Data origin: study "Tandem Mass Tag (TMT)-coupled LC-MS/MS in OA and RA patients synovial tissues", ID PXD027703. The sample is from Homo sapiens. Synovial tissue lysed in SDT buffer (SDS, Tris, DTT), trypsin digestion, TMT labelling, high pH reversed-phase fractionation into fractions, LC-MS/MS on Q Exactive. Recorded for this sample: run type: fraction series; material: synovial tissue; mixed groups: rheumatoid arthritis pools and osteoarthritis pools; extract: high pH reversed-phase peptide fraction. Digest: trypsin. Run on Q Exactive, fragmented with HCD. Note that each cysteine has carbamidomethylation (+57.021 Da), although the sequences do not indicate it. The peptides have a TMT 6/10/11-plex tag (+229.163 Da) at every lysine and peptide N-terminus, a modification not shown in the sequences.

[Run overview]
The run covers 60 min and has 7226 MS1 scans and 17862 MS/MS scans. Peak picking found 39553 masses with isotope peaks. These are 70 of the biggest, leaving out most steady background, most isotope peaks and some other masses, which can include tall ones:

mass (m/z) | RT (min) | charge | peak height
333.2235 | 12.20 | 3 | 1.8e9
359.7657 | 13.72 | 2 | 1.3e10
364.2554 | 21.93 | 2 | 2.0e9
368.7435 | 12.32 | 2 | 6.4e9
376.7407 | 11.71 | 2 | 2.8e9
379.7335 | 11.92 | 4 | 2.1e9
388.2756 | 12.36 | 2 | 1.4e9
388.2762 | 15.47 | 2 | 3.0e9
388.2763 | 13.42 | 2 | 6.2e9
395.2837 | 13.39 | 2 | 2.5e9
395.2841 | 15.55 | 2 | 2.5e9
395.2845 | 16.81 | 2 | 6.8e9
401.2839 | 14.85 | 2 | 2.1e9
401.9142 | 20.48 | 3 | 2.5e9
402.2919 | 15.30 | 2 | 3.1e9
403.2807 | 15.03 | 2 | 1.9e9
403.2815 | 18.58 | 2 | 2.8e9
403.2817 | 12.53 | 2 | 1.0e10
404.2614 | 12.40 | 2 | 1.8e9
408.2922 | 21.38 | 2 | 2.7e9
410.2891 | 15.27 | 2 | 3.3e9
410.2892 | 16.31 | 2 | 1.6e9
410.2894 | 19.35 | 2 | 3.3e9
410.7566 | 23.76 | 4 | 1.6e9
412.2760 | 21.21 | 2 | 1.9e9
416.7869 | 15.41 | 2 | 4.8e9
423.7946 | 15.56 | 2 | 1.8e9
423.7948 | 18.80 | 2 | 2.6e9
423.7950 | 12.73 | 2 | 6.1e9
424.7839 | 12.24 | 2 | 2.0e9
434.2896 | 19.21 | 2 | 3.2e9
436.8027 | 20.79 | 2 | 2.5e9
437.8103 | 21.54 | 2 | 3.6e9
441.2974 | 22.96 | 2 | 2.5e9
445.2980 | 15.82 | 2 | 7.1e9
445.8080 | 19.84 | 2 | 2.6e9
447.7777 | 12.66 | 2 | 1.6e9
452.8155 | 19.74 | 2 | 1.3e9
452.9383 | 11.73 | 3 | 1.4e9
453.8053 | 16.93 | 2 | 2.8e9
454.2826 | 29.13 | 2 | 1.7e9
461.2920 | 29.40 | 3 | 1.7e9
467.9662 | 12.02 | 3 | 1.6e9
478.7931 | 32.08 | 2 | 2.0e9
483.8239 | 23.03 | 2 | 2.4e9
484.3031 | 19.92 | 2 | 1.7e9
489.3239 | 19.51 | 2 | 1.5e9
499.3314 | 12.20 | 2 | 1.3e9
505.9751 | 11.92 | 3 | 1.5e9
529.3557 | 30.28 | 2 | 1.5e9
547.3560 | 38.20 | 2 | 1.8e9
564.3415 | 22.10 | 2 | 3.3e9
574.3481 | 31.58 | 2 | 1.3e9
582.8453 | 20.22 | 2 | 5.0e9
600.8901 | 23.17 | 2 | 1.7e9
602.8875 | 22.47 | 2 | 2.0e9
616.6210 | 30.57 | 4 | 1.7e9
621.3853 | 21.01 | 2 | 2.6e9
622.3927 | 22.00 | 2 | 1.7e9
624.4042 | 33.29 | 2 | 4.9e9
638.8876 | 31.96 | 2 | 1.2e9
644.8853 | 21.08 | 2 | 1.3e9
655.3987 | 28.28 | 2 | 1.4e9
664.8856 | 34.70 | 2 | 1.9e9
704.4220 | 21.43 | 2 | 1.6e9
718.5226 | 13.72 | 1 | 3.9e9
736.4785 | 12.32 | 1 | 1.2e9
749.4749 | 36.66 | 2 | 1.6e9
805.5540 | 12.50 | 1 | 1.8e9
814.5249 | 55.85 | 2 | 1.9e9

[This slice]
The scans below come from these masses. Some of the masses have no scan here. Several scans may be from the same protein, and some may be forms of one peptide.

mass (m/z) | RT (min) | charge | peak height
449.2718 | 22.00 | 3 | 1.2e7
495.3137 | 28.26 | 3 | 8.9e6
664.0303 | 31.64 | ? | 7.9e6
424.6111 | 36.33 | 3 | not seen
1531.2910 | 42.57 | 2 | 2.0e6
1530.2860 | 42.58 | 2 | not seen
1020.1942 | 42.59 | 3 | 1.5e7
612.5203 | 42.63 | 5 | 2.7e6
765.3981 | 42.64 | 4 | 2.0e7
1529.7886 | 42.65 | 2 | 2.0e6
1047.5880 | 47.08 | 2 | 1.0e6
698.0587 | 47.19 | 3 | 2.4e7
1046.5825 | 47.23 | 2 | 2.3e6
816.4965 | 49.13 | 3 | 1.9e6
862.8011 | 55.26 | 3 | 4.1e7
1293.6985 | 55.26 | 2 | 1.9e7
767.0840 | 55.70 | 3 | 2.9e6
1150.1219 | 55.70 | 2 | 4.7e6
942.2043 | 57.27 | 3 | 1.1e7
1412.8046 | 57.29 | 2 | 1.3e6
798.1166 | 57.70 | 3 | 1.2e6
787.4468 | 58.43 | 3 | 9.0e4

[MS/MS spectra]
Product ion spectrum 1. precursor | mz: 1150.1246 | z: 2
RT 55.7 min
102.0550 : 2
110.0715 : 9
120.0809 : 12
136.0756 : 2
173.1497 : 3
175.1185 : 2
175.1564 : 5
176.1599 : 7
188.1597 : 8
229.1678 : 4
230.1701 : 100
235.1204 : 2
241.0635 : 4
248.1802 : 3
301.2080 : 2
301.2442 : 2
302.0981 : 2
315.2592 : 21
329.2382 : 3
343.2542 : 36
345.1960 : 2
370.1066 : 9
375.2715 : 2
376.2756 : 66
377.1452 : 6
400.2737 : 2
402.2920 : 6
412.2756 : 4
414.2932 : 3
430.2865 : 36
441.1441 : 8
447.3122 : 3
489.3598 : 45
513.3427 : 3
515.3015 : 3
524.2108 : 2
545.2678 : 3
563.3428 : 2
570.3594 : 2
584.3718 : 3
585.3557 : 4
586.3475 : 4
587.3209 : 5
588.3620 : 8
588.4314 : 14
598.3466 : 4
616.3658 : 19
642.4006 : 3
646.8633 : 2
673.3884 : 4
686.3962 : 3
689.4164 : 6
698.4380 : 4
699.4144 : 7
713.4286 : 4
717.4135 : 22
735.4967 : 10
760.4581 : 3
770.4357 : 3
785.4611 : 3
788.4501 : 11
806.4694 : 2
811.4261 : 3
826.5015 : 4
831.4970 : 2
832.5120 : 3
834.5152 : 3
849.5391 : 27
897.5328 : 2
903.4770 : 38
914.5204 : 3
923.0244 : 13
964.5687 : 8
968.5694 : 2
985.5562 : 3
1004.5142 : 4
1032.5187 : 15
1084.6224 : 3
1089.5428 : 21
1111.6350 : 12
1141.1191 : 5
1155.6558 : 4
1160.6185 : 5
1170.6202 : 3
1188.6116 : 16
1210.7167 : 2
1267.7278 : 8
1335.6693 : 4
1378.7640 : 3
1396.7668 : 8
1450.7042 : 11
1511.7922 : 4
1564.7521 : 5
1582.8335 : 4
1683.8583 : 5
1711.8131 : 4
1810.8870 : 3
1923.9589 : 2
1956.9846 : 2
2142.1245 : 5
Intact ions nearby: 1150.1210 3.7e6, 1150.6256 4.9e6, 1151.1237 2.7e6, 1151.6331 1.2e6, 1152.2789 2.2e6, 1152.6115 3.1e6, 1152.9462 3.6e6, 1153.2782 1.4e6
Assignment: LSWTADEGVFDNFVLK
Match confidence: near certain, 99%
Explained peaks: 230.17: intact tag, 376.28: y1, 489.36: y2, 903.48: b6, 430.29: b2, 343.25: b1, 849.54: y5, 717.41: b4, 1089.54: b8, 315.26: a1, 616.37: b3, 1188.61: b9, 1032.52: b7, 588.43: y3, 120.08: imm. F, 1111.64: y7, 788.45: b5, 1450.70: b11, 735.50: y4, 1267.73: y9, 964.57: y6, 1396.77: y10, 402.29: a2, 689.42: a4, 377.15: internal FDN, 1564.75: b12, 1160.62: a9, 1141.12: precursor-H2O^2, 1582.83: y12, 412.28: b2-H2O, 1711.81: b13, 1511.79: y11, 1335.67: b10, 770.44: b5-H2O, 1810.89: b14, 832.51: y5-NH3, 760.46: a5, 1378.76: y10-H2O, 302.10: internal DEG, 1956.98: y15, 524.21: internal FDNF, 102.06: imm. E, 1923.96: b15

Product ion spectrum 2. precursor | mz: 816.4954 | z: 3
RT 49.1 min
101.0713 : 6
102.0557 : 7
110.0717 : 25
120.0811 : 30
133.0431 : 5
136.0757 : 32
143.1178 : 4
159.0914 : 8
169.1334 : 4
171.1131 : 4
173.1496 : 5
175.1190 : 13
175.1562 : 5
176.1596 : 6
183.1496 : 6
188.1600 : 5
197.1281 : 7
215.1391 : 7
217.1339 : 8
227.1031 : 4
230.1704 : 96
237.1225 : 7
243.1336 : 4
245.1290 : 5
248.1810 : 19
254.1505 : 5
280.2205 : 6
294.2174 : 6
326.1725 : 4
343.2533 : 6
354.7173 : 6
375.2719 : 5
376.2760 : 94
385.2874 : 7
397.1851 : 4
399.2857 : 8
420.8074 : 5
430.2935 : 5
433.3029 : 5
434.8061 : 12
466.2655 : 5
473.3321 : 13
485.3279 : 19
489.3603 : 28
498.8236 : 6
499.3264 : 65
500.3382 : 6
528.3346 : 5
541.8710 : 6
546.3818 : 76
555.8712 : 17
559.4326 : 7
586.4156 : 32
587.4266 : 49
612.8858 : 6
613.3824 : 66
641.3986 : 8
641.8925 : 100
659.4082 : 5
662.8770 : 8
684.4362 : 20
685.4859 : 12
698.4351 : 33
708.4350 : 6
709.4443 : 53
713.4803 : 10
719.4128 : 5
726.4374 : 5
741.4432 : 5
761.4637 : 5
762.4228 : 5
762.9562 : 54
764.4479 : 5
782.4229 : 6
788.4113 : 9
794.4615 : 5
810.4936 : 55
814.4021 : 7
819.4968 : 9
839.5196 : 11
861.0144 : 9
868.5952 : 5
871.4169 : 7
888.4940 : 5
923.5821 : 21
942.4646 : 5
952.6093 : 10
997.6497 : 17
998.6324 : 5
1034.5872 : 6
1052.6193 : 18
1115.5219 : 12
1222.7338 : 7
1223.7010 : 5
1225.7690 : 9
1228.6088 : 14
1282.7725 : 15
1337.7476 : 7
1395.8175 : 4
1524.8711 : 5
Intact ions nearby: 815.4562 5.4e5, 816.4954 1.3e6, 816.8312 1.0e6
Assignment: KPLAEIDGIELTYGIK
Match confidence: near certain, 99%
Explained peaks: 641.89: b8^2, 230.17: intact tag, 376.28: y1, 546.38: y3, 613.38: b7^2, 499.33: b5^2, 810.49: y5, 762.96: b10^2, 709.44: y4, 587.43: b1, 698.44: b9^2, 136.08: imm. Y, 489.36: y2, 923.58: y6, 1052.62: y7, 555.87: b6^2, 997.65: b5, 1282.77: b8, 434.81: b4^2, 861.01: b12-H2O^2, 819.50: b11^2, 1225.77: b7, 399.29: b3^2, 197.13: internal LT-H2O, 1222.73: y9, 559.43: a1, 102.06: imm. E, 1337.75: y10, 215.14: internal LT, 294.22: b1^2, 868.60: b4, 243.13: internal EI, 143.12: internal GI-CO, 171.11: internal GI

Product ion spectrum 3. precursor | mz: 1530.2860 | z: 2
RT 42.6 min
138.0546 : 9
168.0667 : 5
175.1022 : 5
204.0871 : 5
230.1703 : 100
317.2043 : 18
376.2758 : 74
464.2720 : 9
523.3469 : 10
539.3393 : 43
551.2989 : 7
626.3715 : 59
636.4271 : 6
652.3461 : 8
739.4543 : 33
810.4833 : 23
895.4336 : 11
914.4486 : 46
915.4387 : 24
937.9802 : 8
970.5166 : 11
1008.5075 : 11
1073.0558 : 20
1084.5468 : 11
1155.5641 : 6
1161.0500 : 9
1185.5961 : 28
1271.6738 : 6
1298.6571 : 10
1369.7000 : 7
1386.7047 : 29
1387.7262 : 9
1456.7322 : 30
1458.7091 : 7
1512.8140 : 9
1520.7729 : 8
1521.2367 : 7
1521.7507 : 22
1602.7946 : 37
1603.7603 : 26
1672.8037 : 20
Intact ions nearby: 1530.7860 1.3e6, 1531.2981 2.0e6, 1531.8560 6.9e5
Assignment: SFSTFDKDTDSAITNCALSYK at M+1
Match confidence: near certain, 99%
Explained peaks: 230.17: intact tag, 376.28: y1, 626.37: y3, 914.45: b6, 539.34: y2, 1602.79: b10, 739.45: y4, 1456.73: y11, 1386.70: b8, 1185.60: y8, 810.48: y5, 1521.75: precursor-NH3^2 isotope, 1073.06: y15^2, 1672.80: b11-NH3, 317.20: b1, 970.52: y6, 1084.55: y7, 464.27: b2, 652.35: b4, 1520.77: precursor-H2O^2, 1369.70: b8-NH3, 551.30: b3, 1521.24: precursor-NH3^2, 1271.67: b7

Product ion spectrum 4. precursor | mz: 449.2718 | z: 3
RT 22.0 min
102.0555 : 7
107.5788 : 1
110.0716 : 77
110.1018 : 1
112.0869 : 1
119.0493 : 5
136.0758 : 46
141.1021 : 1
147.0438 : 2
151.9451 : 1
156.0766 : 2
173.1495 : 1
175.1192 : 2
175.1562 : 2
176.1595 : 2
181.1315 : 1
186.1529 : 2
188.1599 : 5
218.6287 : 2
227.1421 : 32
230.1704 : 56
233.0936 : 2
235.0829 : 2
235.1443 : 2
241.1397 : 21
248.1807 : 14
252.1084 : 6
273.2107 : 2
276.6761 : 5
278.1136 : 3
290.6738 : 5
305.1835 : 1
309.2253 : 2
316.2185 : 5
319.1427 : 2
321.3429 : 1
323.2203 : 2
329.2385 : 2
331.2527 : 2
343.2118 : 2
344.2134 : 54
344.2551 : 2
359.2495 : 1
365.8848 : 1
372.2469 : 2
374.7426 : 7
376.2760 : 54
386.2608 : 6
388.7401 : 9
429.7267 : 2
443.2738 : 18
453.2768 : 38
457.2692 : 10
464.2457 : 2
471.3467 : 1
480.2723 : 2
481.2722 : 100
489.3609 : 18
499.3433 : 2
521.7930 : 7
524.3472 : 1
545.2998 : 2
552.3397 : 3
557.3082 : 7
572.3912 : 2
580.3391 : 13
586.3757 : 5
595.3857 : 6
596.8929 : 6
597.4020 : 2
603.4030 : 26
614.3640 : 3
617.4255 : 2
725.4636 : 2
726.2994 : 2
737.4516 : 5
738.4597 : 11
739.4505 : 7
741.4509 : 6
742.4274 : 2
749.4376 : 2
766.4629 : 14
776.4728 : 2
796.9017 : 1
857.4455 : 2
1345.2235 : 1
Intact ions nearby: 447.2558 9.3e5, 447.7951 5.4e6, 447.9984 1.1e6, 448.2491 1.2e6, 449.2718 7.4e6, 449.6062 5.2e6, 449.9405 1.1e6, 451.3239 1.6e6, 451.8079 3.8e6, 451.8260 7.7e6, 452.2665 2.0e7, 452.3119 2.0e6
Assignment: NHVYNIK
Match confidence: near certain, 99%
Explained peaks: 481.27: b2, 110.07: imm. H, 230.17: intact tag, 376.28: y1, 344.21: b1, 136.08: imm. Y, 453.28: a2, 603.40: y3, 241.14: b2^2, 489.36: y2, 766.46: y4, 580.34: b3, 586.38: y3-NH3, 290.67: b3^2, 316.22: a1, 278.11: internal YN, 749.44: y4-NH3, 464.25: b2-NH3, 857.45: b5, 359.25: y1-NH3, 471.35: y2-H2O

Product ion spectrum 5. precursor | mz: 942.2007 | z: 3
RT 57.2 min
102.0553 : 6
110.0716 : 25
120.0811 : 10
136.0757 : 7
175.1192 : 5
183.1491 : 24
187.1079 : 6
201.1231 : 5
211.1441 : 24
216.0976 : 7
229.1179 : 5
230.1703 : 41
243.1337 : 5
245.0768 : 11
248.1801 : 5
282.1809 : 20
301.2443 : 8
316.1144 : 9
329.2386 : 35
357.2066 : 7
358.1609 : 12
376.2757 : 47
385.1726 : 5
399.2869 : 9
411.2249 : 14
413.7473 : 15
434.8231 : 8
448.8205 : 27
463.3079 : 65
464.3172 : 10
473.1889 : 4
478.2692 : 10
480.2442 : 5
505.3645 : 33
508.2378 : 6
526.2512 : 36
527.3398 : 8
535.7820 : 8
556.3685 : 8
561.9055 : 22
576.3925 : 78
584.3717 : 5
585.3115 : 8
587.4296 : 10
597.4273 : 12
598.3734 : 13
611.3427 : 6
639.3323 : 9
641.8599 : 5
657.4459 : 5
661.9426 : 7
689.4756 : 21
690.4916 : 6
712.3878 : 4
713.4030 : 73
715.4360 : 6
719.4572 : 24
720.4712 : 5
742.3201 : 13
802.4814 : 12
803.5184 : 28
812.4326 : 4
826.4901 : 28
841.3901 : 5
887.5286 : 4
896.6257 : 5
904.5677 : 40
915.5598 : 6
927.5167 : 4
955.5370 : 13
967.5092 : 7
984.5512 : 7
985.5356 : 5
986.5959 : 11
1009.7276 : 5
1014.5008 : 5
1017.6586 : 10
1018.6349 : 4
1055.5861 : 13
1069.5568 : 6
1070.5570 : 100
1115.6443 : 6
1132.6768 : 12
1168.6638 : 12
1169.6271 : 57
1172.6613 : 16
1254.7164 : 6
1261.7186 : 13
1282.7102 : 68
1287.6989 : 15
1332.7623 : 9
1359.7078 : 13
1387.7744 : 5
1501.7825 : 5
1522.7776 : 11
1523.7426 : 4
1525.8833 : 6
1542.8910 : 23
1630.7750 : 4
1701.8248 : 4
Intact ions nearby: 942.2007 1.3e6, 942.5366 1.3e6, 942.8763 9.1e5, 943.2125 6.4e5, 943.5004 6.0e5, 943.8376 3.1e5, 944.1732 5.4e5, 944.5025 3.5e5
Assignment: VPTADLEDVLPLAEDITNILSK
Match confidence: near certain, 99%
Explained peaks: 1070.56: b8, 576.39: y3, 713.40: b5, 1282.71: b10, 463.31: y2, 1169.63: b9, 376.28: y1, 230.17: intact tag, 904.57: y6, 526.25: internal PLAED, 329.24: b1, 826.49: b6, 803.52: y5, 211.14: internal LP, 183.15: internal LP-CO, 1542.89: y12, 689.48: y4, 282.18: internal PLA, 411.22: internal PLAE, 955.54: b7, 598.37: b4, 1261.72: y9, 358.16: internal DLE, 1132.68: y8, 245.08: internal ED, 1017.66: y7, 316.11: internal AED, 639.33: internal PLAEDI, 1332.76: y10, 527.34: b3, 301.24: a1, 216.10: internal TN, 1254.72: a10, 1115.64: y8-NH3, 102.06: imm. E, 385.17: internal PTAD, 201.12: internal LS, 229.12: internal DL, 243.13: internal LE, 473.19: internal DLED

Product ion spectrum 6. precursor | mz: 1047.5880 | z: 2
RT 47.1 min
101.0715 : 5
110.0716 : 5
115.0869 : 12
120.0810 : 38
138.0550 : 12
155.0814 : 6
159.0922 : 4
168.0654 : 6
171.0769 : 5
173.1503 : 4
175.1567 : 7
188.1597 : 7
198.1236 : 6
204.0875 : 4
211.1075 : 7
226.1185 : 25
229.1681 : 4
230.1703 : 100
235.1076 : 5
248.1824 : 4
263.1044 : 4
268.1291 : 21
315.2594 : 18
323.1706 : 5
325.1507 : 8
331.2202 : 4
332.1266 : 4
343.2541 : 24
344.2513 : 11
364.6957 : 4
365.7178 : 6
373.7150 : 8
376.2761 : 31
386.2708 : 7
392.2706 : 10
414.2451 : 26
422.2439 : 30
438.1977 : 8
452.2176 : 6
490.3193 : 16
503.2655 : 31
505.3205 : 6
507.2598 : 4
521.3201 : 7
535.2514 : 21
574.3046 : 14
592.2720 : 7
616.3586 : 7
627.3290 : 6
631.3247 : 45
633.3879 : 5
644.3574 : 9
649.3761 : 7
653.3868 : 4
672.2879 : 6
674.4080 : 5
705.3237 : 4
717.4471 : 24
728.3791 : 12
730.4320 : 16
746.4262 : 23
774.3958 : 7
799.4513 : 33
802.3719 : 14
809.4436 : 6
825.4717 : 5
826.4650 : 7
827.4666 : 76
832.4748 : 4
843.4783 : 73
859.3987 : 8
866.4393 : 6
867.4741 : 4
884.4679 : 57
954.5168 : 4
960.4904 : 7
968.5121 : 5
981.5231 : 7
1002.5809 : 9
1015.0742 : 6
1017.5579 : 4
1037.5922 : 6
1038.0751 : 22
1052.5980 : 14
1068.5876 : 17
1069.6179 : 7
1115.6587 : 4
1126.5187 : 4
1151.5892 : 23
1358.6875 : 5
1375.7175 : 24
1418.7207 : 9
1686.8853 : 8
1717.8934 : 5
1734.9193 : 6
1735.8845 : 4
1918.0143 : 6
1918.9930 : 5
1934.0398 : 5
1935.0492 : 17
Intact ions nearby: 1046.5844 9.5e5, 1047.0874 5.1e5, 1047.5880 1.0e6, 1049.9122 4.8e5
Assignment: REEFWLGLDNLNK at M+2
Match confidence: near certain, 99%
Explained peaks: 230.17: intact tag, 120.08: imm. F, 376.28: y1, 717.45: y4, 1375.72: b9, 1038.08: precursor-NH3^2, 490.32: y2, 574.30: b7^2, 644.36: b3, 1002.58: y7, 774.40: b4-NH3, 386.27: b1, 616.36: a3, 627.33: b3-NH3, 1358.69: b9-NH3, 832.47: y5, 1115.66: y8, 159.09: imm. W

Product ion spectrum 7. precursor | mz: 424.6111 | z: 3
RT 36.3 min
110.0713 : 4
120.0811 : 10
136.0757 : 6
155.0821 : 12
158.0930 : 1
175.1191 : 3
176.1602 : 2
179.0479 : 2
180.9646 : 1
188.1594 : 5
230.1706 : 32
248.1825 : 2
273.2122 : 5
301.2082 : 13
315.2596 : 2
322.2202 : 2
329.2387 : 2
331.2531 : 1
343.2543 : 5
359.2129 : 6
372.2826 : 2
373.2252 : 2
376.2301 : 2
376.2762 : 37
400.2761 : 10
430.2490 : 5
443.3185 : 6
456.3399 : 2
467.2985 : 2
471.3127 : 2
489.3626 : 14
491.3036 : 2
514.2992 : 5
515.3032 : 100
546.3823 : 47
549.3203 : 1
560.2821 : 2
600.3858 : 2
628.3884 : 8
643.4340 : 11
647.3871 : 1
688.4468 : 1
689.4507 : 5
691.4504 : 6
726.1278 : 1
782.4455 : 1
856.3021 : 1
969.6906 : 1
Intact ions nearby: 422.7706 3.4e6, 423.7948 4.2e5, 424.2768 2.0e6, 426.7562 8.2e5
Assignment: AVDIPGLK at M+1
Match confidence: near certain, 99%
Explained peaks: 515.30: b3, 546.38: y3, 376.28: y1, 230.17: intact tag, 489.36: y2, 301.21: b1, 155.08: internal PG, 643.43: y4, 400.28: b2, 628.39: b4, 273.21: a1, 372.28: a2, 322.22: y4^2

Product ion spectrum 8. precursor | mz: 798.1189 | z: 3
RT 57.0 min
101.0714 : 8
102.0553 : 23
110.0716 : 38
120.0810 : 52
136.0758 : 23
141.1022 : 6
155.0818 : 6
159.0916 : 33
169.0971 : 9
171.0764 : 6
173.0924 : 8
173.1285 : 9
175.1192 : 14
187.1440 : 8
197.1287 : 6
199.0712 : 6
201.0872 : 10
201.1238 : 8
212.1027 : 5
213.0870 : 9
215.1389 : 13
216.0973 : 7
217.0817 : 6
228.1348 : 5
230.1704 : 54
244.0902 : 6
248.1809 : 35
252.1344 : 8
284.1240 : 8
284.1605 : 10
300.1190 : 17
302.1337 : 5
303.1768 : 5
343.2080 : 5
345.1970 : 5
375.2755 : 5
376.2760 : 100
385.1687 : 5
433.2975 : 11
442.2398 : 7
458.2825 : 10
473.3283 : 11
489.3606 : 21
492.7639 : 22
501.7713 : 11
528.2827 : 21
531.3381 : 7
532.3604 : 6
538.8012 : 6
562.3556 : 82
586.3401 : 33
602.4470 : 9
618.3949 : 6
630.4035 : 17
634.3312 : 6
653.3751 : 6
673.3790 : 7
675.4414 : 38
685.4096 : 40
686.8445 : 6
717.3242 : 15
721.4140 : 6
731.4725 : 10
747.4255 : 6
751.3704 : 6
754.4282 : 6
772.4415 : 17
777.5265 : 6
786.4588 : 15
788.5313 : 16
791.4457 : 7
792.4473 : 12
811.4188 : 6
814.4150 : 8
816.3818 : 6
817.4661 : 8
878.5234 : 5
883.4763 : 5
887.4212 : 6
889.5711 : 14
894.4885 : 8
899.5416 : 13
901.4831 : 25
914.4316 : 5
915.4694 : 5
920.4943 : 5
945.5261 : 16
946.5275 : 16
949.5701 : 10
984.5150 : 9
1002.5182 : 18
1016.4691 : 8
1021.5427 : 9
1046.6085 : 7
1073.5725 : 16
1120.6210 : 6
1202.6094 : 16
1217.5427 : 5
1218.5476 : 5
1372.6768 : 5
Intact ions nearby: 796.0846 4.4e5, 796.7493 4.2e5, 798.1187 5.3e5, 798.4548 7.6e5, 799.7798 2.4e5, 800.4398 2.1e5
Assignment: DLQVSETAETSLTLLWK
Match confidence: near certain, 99%
Explained peaks: 376.28: y1, 562.36: y2, 230.17: intact tag, 685.41: b4, 675.44: y3, 586.34: b3, 159.09: imm. W, 901.48: b6, 102.06: imm. E, 772.44: b5, 1073.57: b8, 788.53: y4, 1202.61: b9, 889.57: y5, 792.45: precursor-NH3^3, 458.28: b2, 984.52: b7-H2O, 284.12: internal ETA-H2O, 101.07: imm. Q, 754.43: b5-H2O, 345.20: b1, 1372.68: b11-H2O, 883.48: b6-H2O, 302.13: internal ETA

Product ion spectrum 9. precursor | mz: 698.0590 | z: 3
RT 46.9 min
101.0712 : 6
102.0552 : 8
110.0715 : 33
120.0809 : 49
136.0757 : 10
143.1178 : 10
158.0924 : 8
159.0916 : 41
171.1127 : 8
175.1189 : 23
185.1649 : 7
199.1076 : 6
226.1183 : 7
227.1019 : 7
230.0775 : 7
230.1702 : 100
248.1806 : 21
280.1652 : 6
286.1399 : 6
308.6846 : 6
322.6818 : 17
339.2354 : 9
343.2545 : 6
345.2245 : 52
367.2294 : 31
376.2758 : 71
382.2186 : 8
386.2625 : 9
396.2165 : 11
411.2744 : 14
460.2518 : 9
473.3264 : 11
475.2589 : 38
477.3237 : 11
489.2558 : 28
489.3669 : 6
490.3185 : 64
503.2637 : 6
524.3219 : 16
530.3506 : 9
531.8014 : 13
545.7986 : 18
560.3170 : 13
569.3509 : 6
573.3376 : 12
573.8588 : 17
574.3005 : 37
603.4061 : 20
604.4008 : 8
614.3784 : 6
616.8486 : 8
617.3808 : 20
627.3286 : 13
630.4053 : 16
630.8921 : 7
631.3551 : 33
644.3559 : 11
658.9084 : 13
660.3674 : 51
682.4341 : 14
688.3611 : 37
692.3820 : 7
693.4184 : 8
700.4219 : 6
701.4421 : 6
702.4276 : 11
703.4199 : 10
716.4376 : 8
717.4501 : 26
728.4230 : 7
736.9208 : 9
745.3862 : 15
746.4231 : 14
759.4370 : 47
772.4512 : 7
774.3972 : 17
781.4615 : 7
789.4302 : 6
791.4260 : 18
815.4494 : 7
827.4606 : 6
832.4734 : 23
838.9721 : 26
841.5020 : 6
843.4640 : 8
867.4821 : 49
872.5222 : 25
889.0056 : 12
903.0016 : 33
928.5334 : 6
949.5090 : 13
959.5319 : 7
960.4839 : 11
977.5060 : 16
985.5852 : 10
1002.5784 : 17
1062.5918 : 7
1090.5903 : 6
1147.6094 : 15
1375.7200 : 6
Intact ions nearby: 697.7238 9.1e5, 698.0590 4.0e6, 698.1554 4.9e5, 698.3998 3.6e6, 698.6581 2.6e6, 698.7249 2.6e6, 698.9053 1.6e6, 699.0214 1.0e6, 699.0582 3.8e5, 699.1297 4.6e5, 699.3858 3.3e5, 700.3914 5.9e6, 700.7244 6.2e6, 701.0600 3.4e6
Assignment: REEFWLGLDNLNK
Match confidence: near certain, 99%
Explained peaks: 230.17: intact tag, 376.28: y1, 490.32: y2, 120.08: imm. F, 159.09: imm. W, 688.36: b9^2, 489.26: b5^2, 717.45: y4, 832.47: y5, 603.41: y3, 545.80: b6^2, 791.43: b4, 322.68: b3^2, 774.40: b4-NH3, 1002.58: y7, 977.51: b5, 745.39: b10^2, 1147.61: b7, 949.51: a5, 627.33: b3-NH3, 644.36: b3, 960.48: b5-NH3, 396.22: b4^2, 102.06: imm. E, 1062.59: a6, 815.45: y5-NH3, 692.38: precursor-NH3^3, 1375.72: b9, 286.14: internal GLD, 700.42: y4-NH3, 1090.59: b6, 928.53: y6-NH3, 789.43: y11^2

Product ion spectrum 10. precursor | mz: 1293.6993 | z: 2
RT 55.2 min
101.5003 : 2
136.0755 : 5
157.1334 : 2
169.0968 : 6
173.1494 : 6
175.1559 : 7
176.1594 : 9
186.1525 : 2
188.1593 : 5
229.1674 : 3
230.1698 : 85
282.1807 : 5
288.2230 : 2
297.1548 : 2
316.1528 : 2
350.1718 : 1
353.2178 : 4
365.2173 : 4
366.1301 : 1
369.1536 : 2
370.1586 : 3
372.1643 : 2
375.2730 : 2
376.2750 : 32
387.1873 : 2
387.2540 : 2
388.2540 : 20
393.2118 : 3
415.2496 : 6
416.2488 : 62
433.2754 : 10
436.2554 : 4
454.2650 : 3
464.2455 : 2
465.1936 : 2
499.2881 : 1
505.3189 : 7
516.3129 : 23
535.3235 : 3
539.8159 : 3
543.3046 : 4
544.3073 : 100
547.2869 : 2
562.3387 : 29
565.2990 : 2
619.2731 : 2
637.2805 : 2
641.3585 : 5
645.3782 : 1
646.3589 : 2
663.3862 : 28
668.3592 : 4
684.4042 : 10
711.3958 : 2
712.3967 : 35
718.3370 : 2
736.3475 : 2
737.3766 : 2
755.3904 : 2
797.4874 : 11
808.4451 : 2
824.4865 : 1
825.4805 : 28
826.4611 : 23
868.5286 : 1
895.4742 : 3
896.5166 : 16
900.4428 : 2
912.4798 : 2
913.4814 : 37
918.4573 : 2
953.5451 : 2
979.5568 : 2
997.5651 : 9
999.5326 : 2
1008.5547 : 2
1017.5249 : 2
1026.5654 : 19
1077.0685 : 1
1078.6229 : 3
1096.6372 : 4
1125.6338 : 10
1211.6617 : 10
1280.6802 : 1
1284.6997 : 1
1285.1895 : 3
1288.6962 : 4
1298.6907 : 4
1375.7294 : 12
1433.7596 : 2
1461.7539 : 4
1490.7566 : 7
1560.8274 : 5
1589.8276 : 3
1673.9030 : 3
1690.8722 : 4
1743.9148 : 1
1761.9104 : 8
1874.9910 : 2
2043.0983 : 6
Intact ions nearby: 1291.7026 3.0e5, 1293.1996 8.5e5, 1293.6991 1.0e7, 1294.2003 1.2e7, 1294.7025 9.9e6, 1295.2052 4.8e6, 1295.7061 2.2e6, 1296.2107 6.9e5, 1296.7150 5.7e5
Assignment: WQPAIATVDSYVISYTGEK
Match confidence: near certain, 99%
Explained peaks: 544.31: b2, 230.17: intact tag, 416.25: b1, 913.48: y6, 712.40: b4, 376.28: y1, 562.34: y3, 825.48: b5, 663.39: y4, 516.31: a2, 388.25: a1, 1026.57: y7, 896.52: b6, 1375.73: y10, 797.49: a5, 684.40: a4, 1211.66: b9, 1125.63: y8, 997.57: b7, 1761.91: y14, 505.32: y2, 1490.76: y11, 169.10: internal PA, 2043.10: y17, 282.18: internal PAI, 641.36: b3, 136.08: imm. Y, 1560.83: b12, 1690.87: y13, 1096.64: b8, 1461.75: b11, 353.22: internal PAIA, 1298.69: b10, 1288.70: y9, 1285.19: precursor-NH3^2, 895.47: y6-H2O, 1589.83: y12, 1673.90: b13, 1078.62: b8-H2O, 454.27: internal PAIAT, 979.56: b7-H2O, 465.19: internal VDSY, 387.19: internal ATVD, 646.36: y4-NH3, 297.15: internal QPA, 1433.76: a11, 1874.99: y15, 1008.55: y7-H2O, 1280.68: b10-H2O, 1077.07: y18-H2O^2, 1284.70: precursor-H2O^2, 1743.91: b14-NH3, 868.53: a6, 645.38: y4-H2O, 366.13: internal DSY, 350.17: internal SYV

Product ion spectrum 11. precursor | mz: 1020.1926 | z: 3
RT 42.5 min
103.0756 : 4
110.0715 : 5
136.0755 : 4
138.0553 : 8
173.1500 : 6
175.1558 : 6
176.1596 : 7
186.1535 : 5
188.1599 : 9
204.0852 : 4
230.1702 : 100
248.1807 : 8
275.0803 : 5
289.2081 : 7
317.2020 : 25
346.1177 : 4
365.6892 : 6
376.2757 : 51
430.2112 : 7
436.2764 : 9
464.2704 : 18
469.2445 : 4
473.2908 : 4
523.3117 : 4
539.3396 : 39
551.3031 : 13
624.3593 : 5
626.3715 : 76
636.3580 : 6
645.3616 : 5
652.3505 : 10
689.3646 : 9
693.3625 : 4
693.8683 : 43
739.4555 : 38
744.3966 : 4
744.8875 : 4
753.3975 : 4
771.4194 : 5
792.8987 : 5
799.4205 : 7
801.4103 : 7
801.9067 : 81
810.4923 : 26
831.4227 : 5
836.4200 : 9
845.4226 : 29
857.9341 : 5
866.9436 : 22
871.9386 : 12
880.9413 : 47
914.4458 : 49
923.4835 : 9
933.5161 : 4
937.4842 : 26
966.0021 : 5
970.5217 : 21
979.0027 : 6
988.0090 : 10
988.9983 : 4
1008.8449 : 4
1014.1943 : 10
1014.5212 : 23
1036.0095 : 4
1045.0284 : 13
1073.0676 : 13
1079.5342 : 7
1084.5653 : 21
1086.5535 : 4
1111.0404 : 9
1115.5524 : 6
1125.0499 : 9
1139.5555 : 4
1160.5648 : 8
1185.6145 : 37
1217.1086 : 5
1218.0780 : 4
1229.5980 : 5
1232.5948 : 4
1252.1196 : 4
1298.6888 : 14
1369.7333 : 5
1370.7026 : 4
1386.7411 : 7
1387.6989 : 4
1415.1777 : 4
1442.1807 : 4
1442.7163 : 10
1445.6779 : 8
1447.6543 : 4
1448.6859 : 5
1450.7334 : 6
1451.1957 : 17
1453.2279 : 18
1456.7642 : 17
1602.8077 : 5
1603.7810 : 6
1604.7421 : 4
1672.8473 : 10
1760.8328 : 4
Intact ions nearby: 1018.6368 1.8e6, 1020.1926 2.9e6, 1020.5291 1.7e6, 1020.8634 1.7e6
Assignment: SFSTFDKDTDSAITNCALSYK
Match confidence: near certain, 99%
Explained peaks: 230.17: intact tag, 801.91: b10^2, 626.37: y3, 376.28: y1, 914.45: b6, 880.94: b12^2, 693.87: b8^2, 539.34: y2, 739.46: y4, 1185.61: y8, 845.42: b11^2, 810.49: y5, 937.48: b13^2, 317.20: b1, 1014.52: precursor-NH3^3, 1084.57: y7, 970.52: y6, 464.27: b2, 1456.76: y11, 1298.69: y9, 551.30: b3, 1045.03: b15^2, 1073.07: y15^2, 871.94: b12-H2O^2, 1014.19: precursor-H2O^3, 652.35: b4, 988.01: b14^2, 1672.85: y13, 836.42: b11-H2O^2, 1125.05: b16^2, 436.28: a2, 689.36: internal DKDT, 1160.56: b17^2, 799.42: b5, 289.21: a1, 1386.74: b8, 979.00: b14-H2O^2, 636.36: b7^2, 1602.81: b10, 624.36: a4, 792.90: b10-H2O^2, 1217.11: b18^2, 1369.73: y10, 771.42: a5, 275.08: internal NC, 523.31: a3, 744.40: b9^2, 136.08: imm. Y, 473.29: internal DK, 346.12: internal NCA

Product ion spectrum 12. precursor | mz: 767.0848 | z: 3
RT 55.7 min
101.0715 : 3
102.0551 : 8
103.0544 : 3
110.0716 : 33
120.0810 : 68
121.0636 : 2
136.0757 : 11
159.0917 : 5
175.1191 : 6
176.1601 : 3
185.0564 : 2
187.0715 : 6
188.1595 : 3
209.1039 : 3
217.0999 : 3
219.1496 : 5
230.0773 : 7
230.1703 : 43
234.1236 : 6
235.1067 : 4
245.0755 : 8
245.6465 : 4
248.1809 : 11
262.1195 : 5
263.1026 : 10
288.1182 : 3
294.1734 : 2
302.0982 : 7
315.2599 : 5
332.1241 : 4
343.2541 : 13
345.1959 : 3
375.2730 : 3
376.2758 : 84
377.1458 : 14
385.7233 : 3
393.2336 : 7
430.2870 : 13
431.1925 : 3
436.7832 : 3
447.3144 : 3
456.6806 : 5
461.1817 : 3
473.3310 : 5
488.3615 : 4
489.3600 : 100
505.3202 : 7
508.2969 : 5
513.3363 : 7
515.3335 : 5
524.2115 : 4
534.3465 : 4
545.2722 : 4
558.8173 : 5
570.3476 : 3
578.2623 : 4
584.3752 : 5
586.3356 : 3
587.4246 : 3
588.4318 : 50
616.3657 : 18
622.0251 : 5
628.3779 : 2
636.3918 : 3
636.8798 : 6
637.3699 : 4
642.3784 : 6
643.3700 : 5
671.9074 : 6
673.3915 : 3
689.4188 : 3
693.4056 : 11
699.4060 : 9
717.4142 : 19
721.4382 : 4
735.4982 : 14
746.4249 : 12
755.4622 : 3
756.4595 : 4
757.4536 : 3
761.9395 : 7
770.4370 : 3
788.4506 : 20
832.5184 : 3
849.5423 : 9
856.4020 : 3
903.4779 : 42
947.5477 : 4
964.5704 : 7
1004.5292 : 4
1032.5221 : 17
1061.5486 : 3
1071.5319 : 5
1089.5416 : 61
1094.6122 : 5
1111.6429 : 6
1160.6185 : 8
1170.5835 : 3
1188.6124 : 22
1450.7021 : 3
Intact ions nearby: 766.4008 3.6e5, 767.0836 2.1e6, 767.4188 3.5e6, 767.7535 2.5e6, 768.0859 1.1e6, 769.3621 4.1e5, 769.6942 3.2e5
Same neutral mass as scan 1, at another charge and at about the same time. Shared peaks include that scan's b11, y1, y2, y3, y4, y5, y6 and y7.
Assignment: LSWTADEGVFDNFVLK
Match confidence: near certain, 99%
Explained peaks: 489.36: y2, 376.28: y1, 120.08: imm. F, 1089.54: b8, 588.43: y3, 230.17: intact tag, 903.48: b6, 1188.61: b9, 788.45: b5, 717.41: b4, 616.37: b3, 1032.52: b7, 377.15: internal FDN, 735.50: y4, 430.29: b2, 343.25: b1, 263.10: internal FD, 849.54: y5, 699.41: b4-H2O, 1160.62: a9, 245.08: internal DE, 102.06: imm. E, 964.57: y6, 230.08: internal DN, 302.10: internal DEG, 187.07: internal AD, 1111.64: y7, 234.12: internal NF-CO, 159.09: imm. W, 315.26: a1, 1071.53: b8-H2O, 1094.61: y7-NH3, 262.12: internal NF, 1004.53: a7, 524.21: internal FDNF, 235.11: internal FD-CO, 947.55: y6-NH3, 770.44: b5-H2O, 832.52: y5-NH3, 288.12: internal TAD, 689.42: a4, 1450.70: b11, 1061.55: a8

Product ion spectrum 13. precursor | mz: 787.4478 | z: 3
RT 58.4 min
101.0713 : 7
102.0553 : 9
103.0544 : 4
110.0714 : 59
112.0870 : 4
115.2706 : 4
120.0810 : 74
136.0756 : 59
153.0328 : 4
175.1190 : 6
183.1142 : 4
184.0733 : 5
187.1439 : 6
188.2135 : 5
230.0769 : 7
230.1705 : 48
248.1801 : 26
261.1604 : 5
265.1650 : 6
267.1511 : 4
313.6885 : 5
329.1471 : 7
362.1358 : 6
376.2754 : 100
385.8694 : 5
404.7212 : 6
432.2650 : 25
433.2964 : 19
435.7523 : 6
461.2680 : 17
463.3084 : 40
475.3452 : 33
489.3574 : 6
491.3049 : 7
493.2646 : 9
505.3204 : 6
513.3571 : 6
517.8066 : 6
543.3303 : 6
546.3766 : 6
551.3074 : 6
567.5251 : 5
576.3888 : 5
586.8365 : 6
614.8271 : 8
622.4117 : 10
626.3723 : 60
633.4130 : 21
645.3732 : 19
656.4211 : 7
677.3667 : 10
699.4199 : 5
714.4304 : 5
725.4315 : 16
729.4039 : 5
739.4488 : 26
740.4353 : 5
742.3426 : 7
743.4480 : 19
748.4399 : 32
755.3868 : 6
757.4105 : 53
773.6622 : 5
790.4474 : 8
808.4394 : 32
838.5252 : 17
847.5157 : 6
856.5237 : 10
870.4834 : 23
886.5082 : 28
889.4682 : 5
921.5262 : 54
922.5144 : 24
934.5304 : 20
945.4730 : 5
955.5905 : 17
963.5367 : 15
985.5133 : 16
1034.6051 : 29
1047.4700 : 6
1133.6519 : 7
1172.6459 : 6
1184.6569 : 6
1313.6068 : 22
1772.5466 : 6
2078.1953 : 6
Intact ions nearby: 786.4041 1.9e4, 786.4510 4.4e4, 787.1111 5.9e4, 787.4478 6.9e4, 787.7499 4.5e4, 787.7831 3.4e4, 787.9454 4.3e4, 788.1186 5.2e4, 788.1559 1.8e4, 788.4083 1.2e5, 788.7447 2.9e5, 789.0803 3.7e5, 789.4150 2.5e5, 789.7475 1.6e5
Assignment: ASVTGYLLVYESVDGTVK at M+1
Match confidence: near certain, 99%
Explained peaks: 376.28: y1, 136.08: imm. Y, 921.53: b7, 230.17: intact tag, 475.35: y2, 808.44: b6, 748.44: y5, 1034.61: b8, 633.41: y4, 934.53: y7, 645.37: b5, 102.06: imm. E, 847.52: y6, 576.39: y3

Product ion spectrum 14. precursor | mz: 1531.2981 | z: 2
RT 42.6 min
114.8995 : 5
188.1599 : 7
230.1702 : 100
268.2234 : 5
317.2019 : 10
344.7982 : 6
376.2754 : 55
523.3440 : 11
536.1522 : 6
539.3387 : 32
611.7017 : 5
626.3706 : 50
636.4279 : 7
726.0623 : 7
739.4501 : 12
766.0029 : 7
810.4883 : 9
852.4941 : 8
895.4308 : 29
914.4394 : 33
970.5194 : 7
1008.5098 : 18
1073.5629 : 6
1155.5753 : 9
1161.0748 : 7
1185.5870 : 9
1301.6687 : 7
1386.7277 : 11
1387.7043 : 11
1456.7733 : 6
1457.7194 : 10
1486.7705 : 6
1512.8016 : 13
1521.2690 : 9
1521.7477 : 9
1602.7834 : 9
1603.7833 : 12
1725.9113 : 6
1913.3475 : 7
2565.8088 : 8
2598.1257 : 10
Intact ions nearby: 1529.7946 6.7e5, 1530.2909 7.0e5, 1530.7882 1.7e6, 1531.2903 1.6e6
Assignment: SFSTFDKDTDSAITNCALSYK at M+3
Match confidence: near certain, 98%
Explained peaks: 230.17: intact tag, 376.28: y1, 626.37: y3, 914.44: b6, 539.34: y2, 739.45: y4, 1386.73: b8, 317.20: b1, 810.49: y5, 1521.27: precursor-NH3^2, 970.52: y6, 1456.77: y11

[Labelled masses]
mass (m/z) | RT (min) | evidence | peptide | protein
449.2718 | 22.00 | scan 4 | NHVYNIK | TNC
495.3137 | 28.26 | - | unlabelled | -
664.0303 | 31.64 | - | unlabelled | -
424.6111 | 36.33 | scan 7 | AVDIPGLK at M+1 | TNC
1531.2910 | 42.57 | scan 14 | SFSTFDKDTDSAITNCALSYK at M+3 | TNC
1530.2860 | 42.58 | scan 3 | SFSTFDKDTDSAITNCALSYK at M+1 | TNC
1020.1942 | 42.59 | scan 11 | SFSTFDKDTDSAITNCALSYK | TNC
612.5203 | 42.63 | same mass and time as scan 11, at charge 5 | SFSTFDKDTDSAITNCALSYK | TNC
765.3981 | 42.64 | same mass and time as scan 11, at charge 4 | SFSTFDKDTDSAITNCALSYK | TNC
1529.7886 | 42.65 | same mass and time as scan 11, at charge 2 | SFSTFDKDTDSAITNCALSYK | TNC
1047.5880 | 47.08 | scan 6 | REEFWLGLDNLNK at M+2 | TNC
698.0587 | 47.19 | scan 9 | REEFWLGLDNLNK | TNC
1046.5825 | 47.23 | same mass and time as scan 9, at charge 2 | REEFWLGLDNLNK | TNC
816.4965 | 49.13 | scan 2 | KPLAEIDGIELTYGIK | TNC
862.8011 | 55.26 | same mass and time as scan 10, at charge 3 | WQPAIATVDSYVISYTGEK | TNC
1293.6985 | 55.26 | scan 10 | WQPAIATVDSYVISYTGEK | TNC
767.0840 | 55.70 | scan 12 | LSWTADEGVFDNFVLK | TNC
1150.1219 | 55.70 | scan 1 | LSWTADEGVFDNFVLK | TNC
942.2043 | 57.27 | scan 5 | VPTADLEDVLPLAEDITNILSK | GC
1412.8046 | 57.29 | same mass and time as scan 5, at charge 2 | VPTADLEDVLPLAEDITNILSK | GC
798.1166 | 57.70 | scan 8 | DLQVSETAETSLTLLWK | TNC
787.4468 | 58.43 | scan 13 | ASVTGYLLVYESVDGTVK at M+1 | TNC

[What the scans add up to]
- Scans 1, 2, 3, 4, 6, 7, 8, 9, 10, 11, 12, 13 and 14: 9 peptides of Tenascin (TNC, P24821). These scans cover residues 51-57, 825-840, 990-1006, 1128-1135, 1638-1653, 1819-1837, 1912-1929, 2051-2063 and 2121-2141 of its 2201 residues.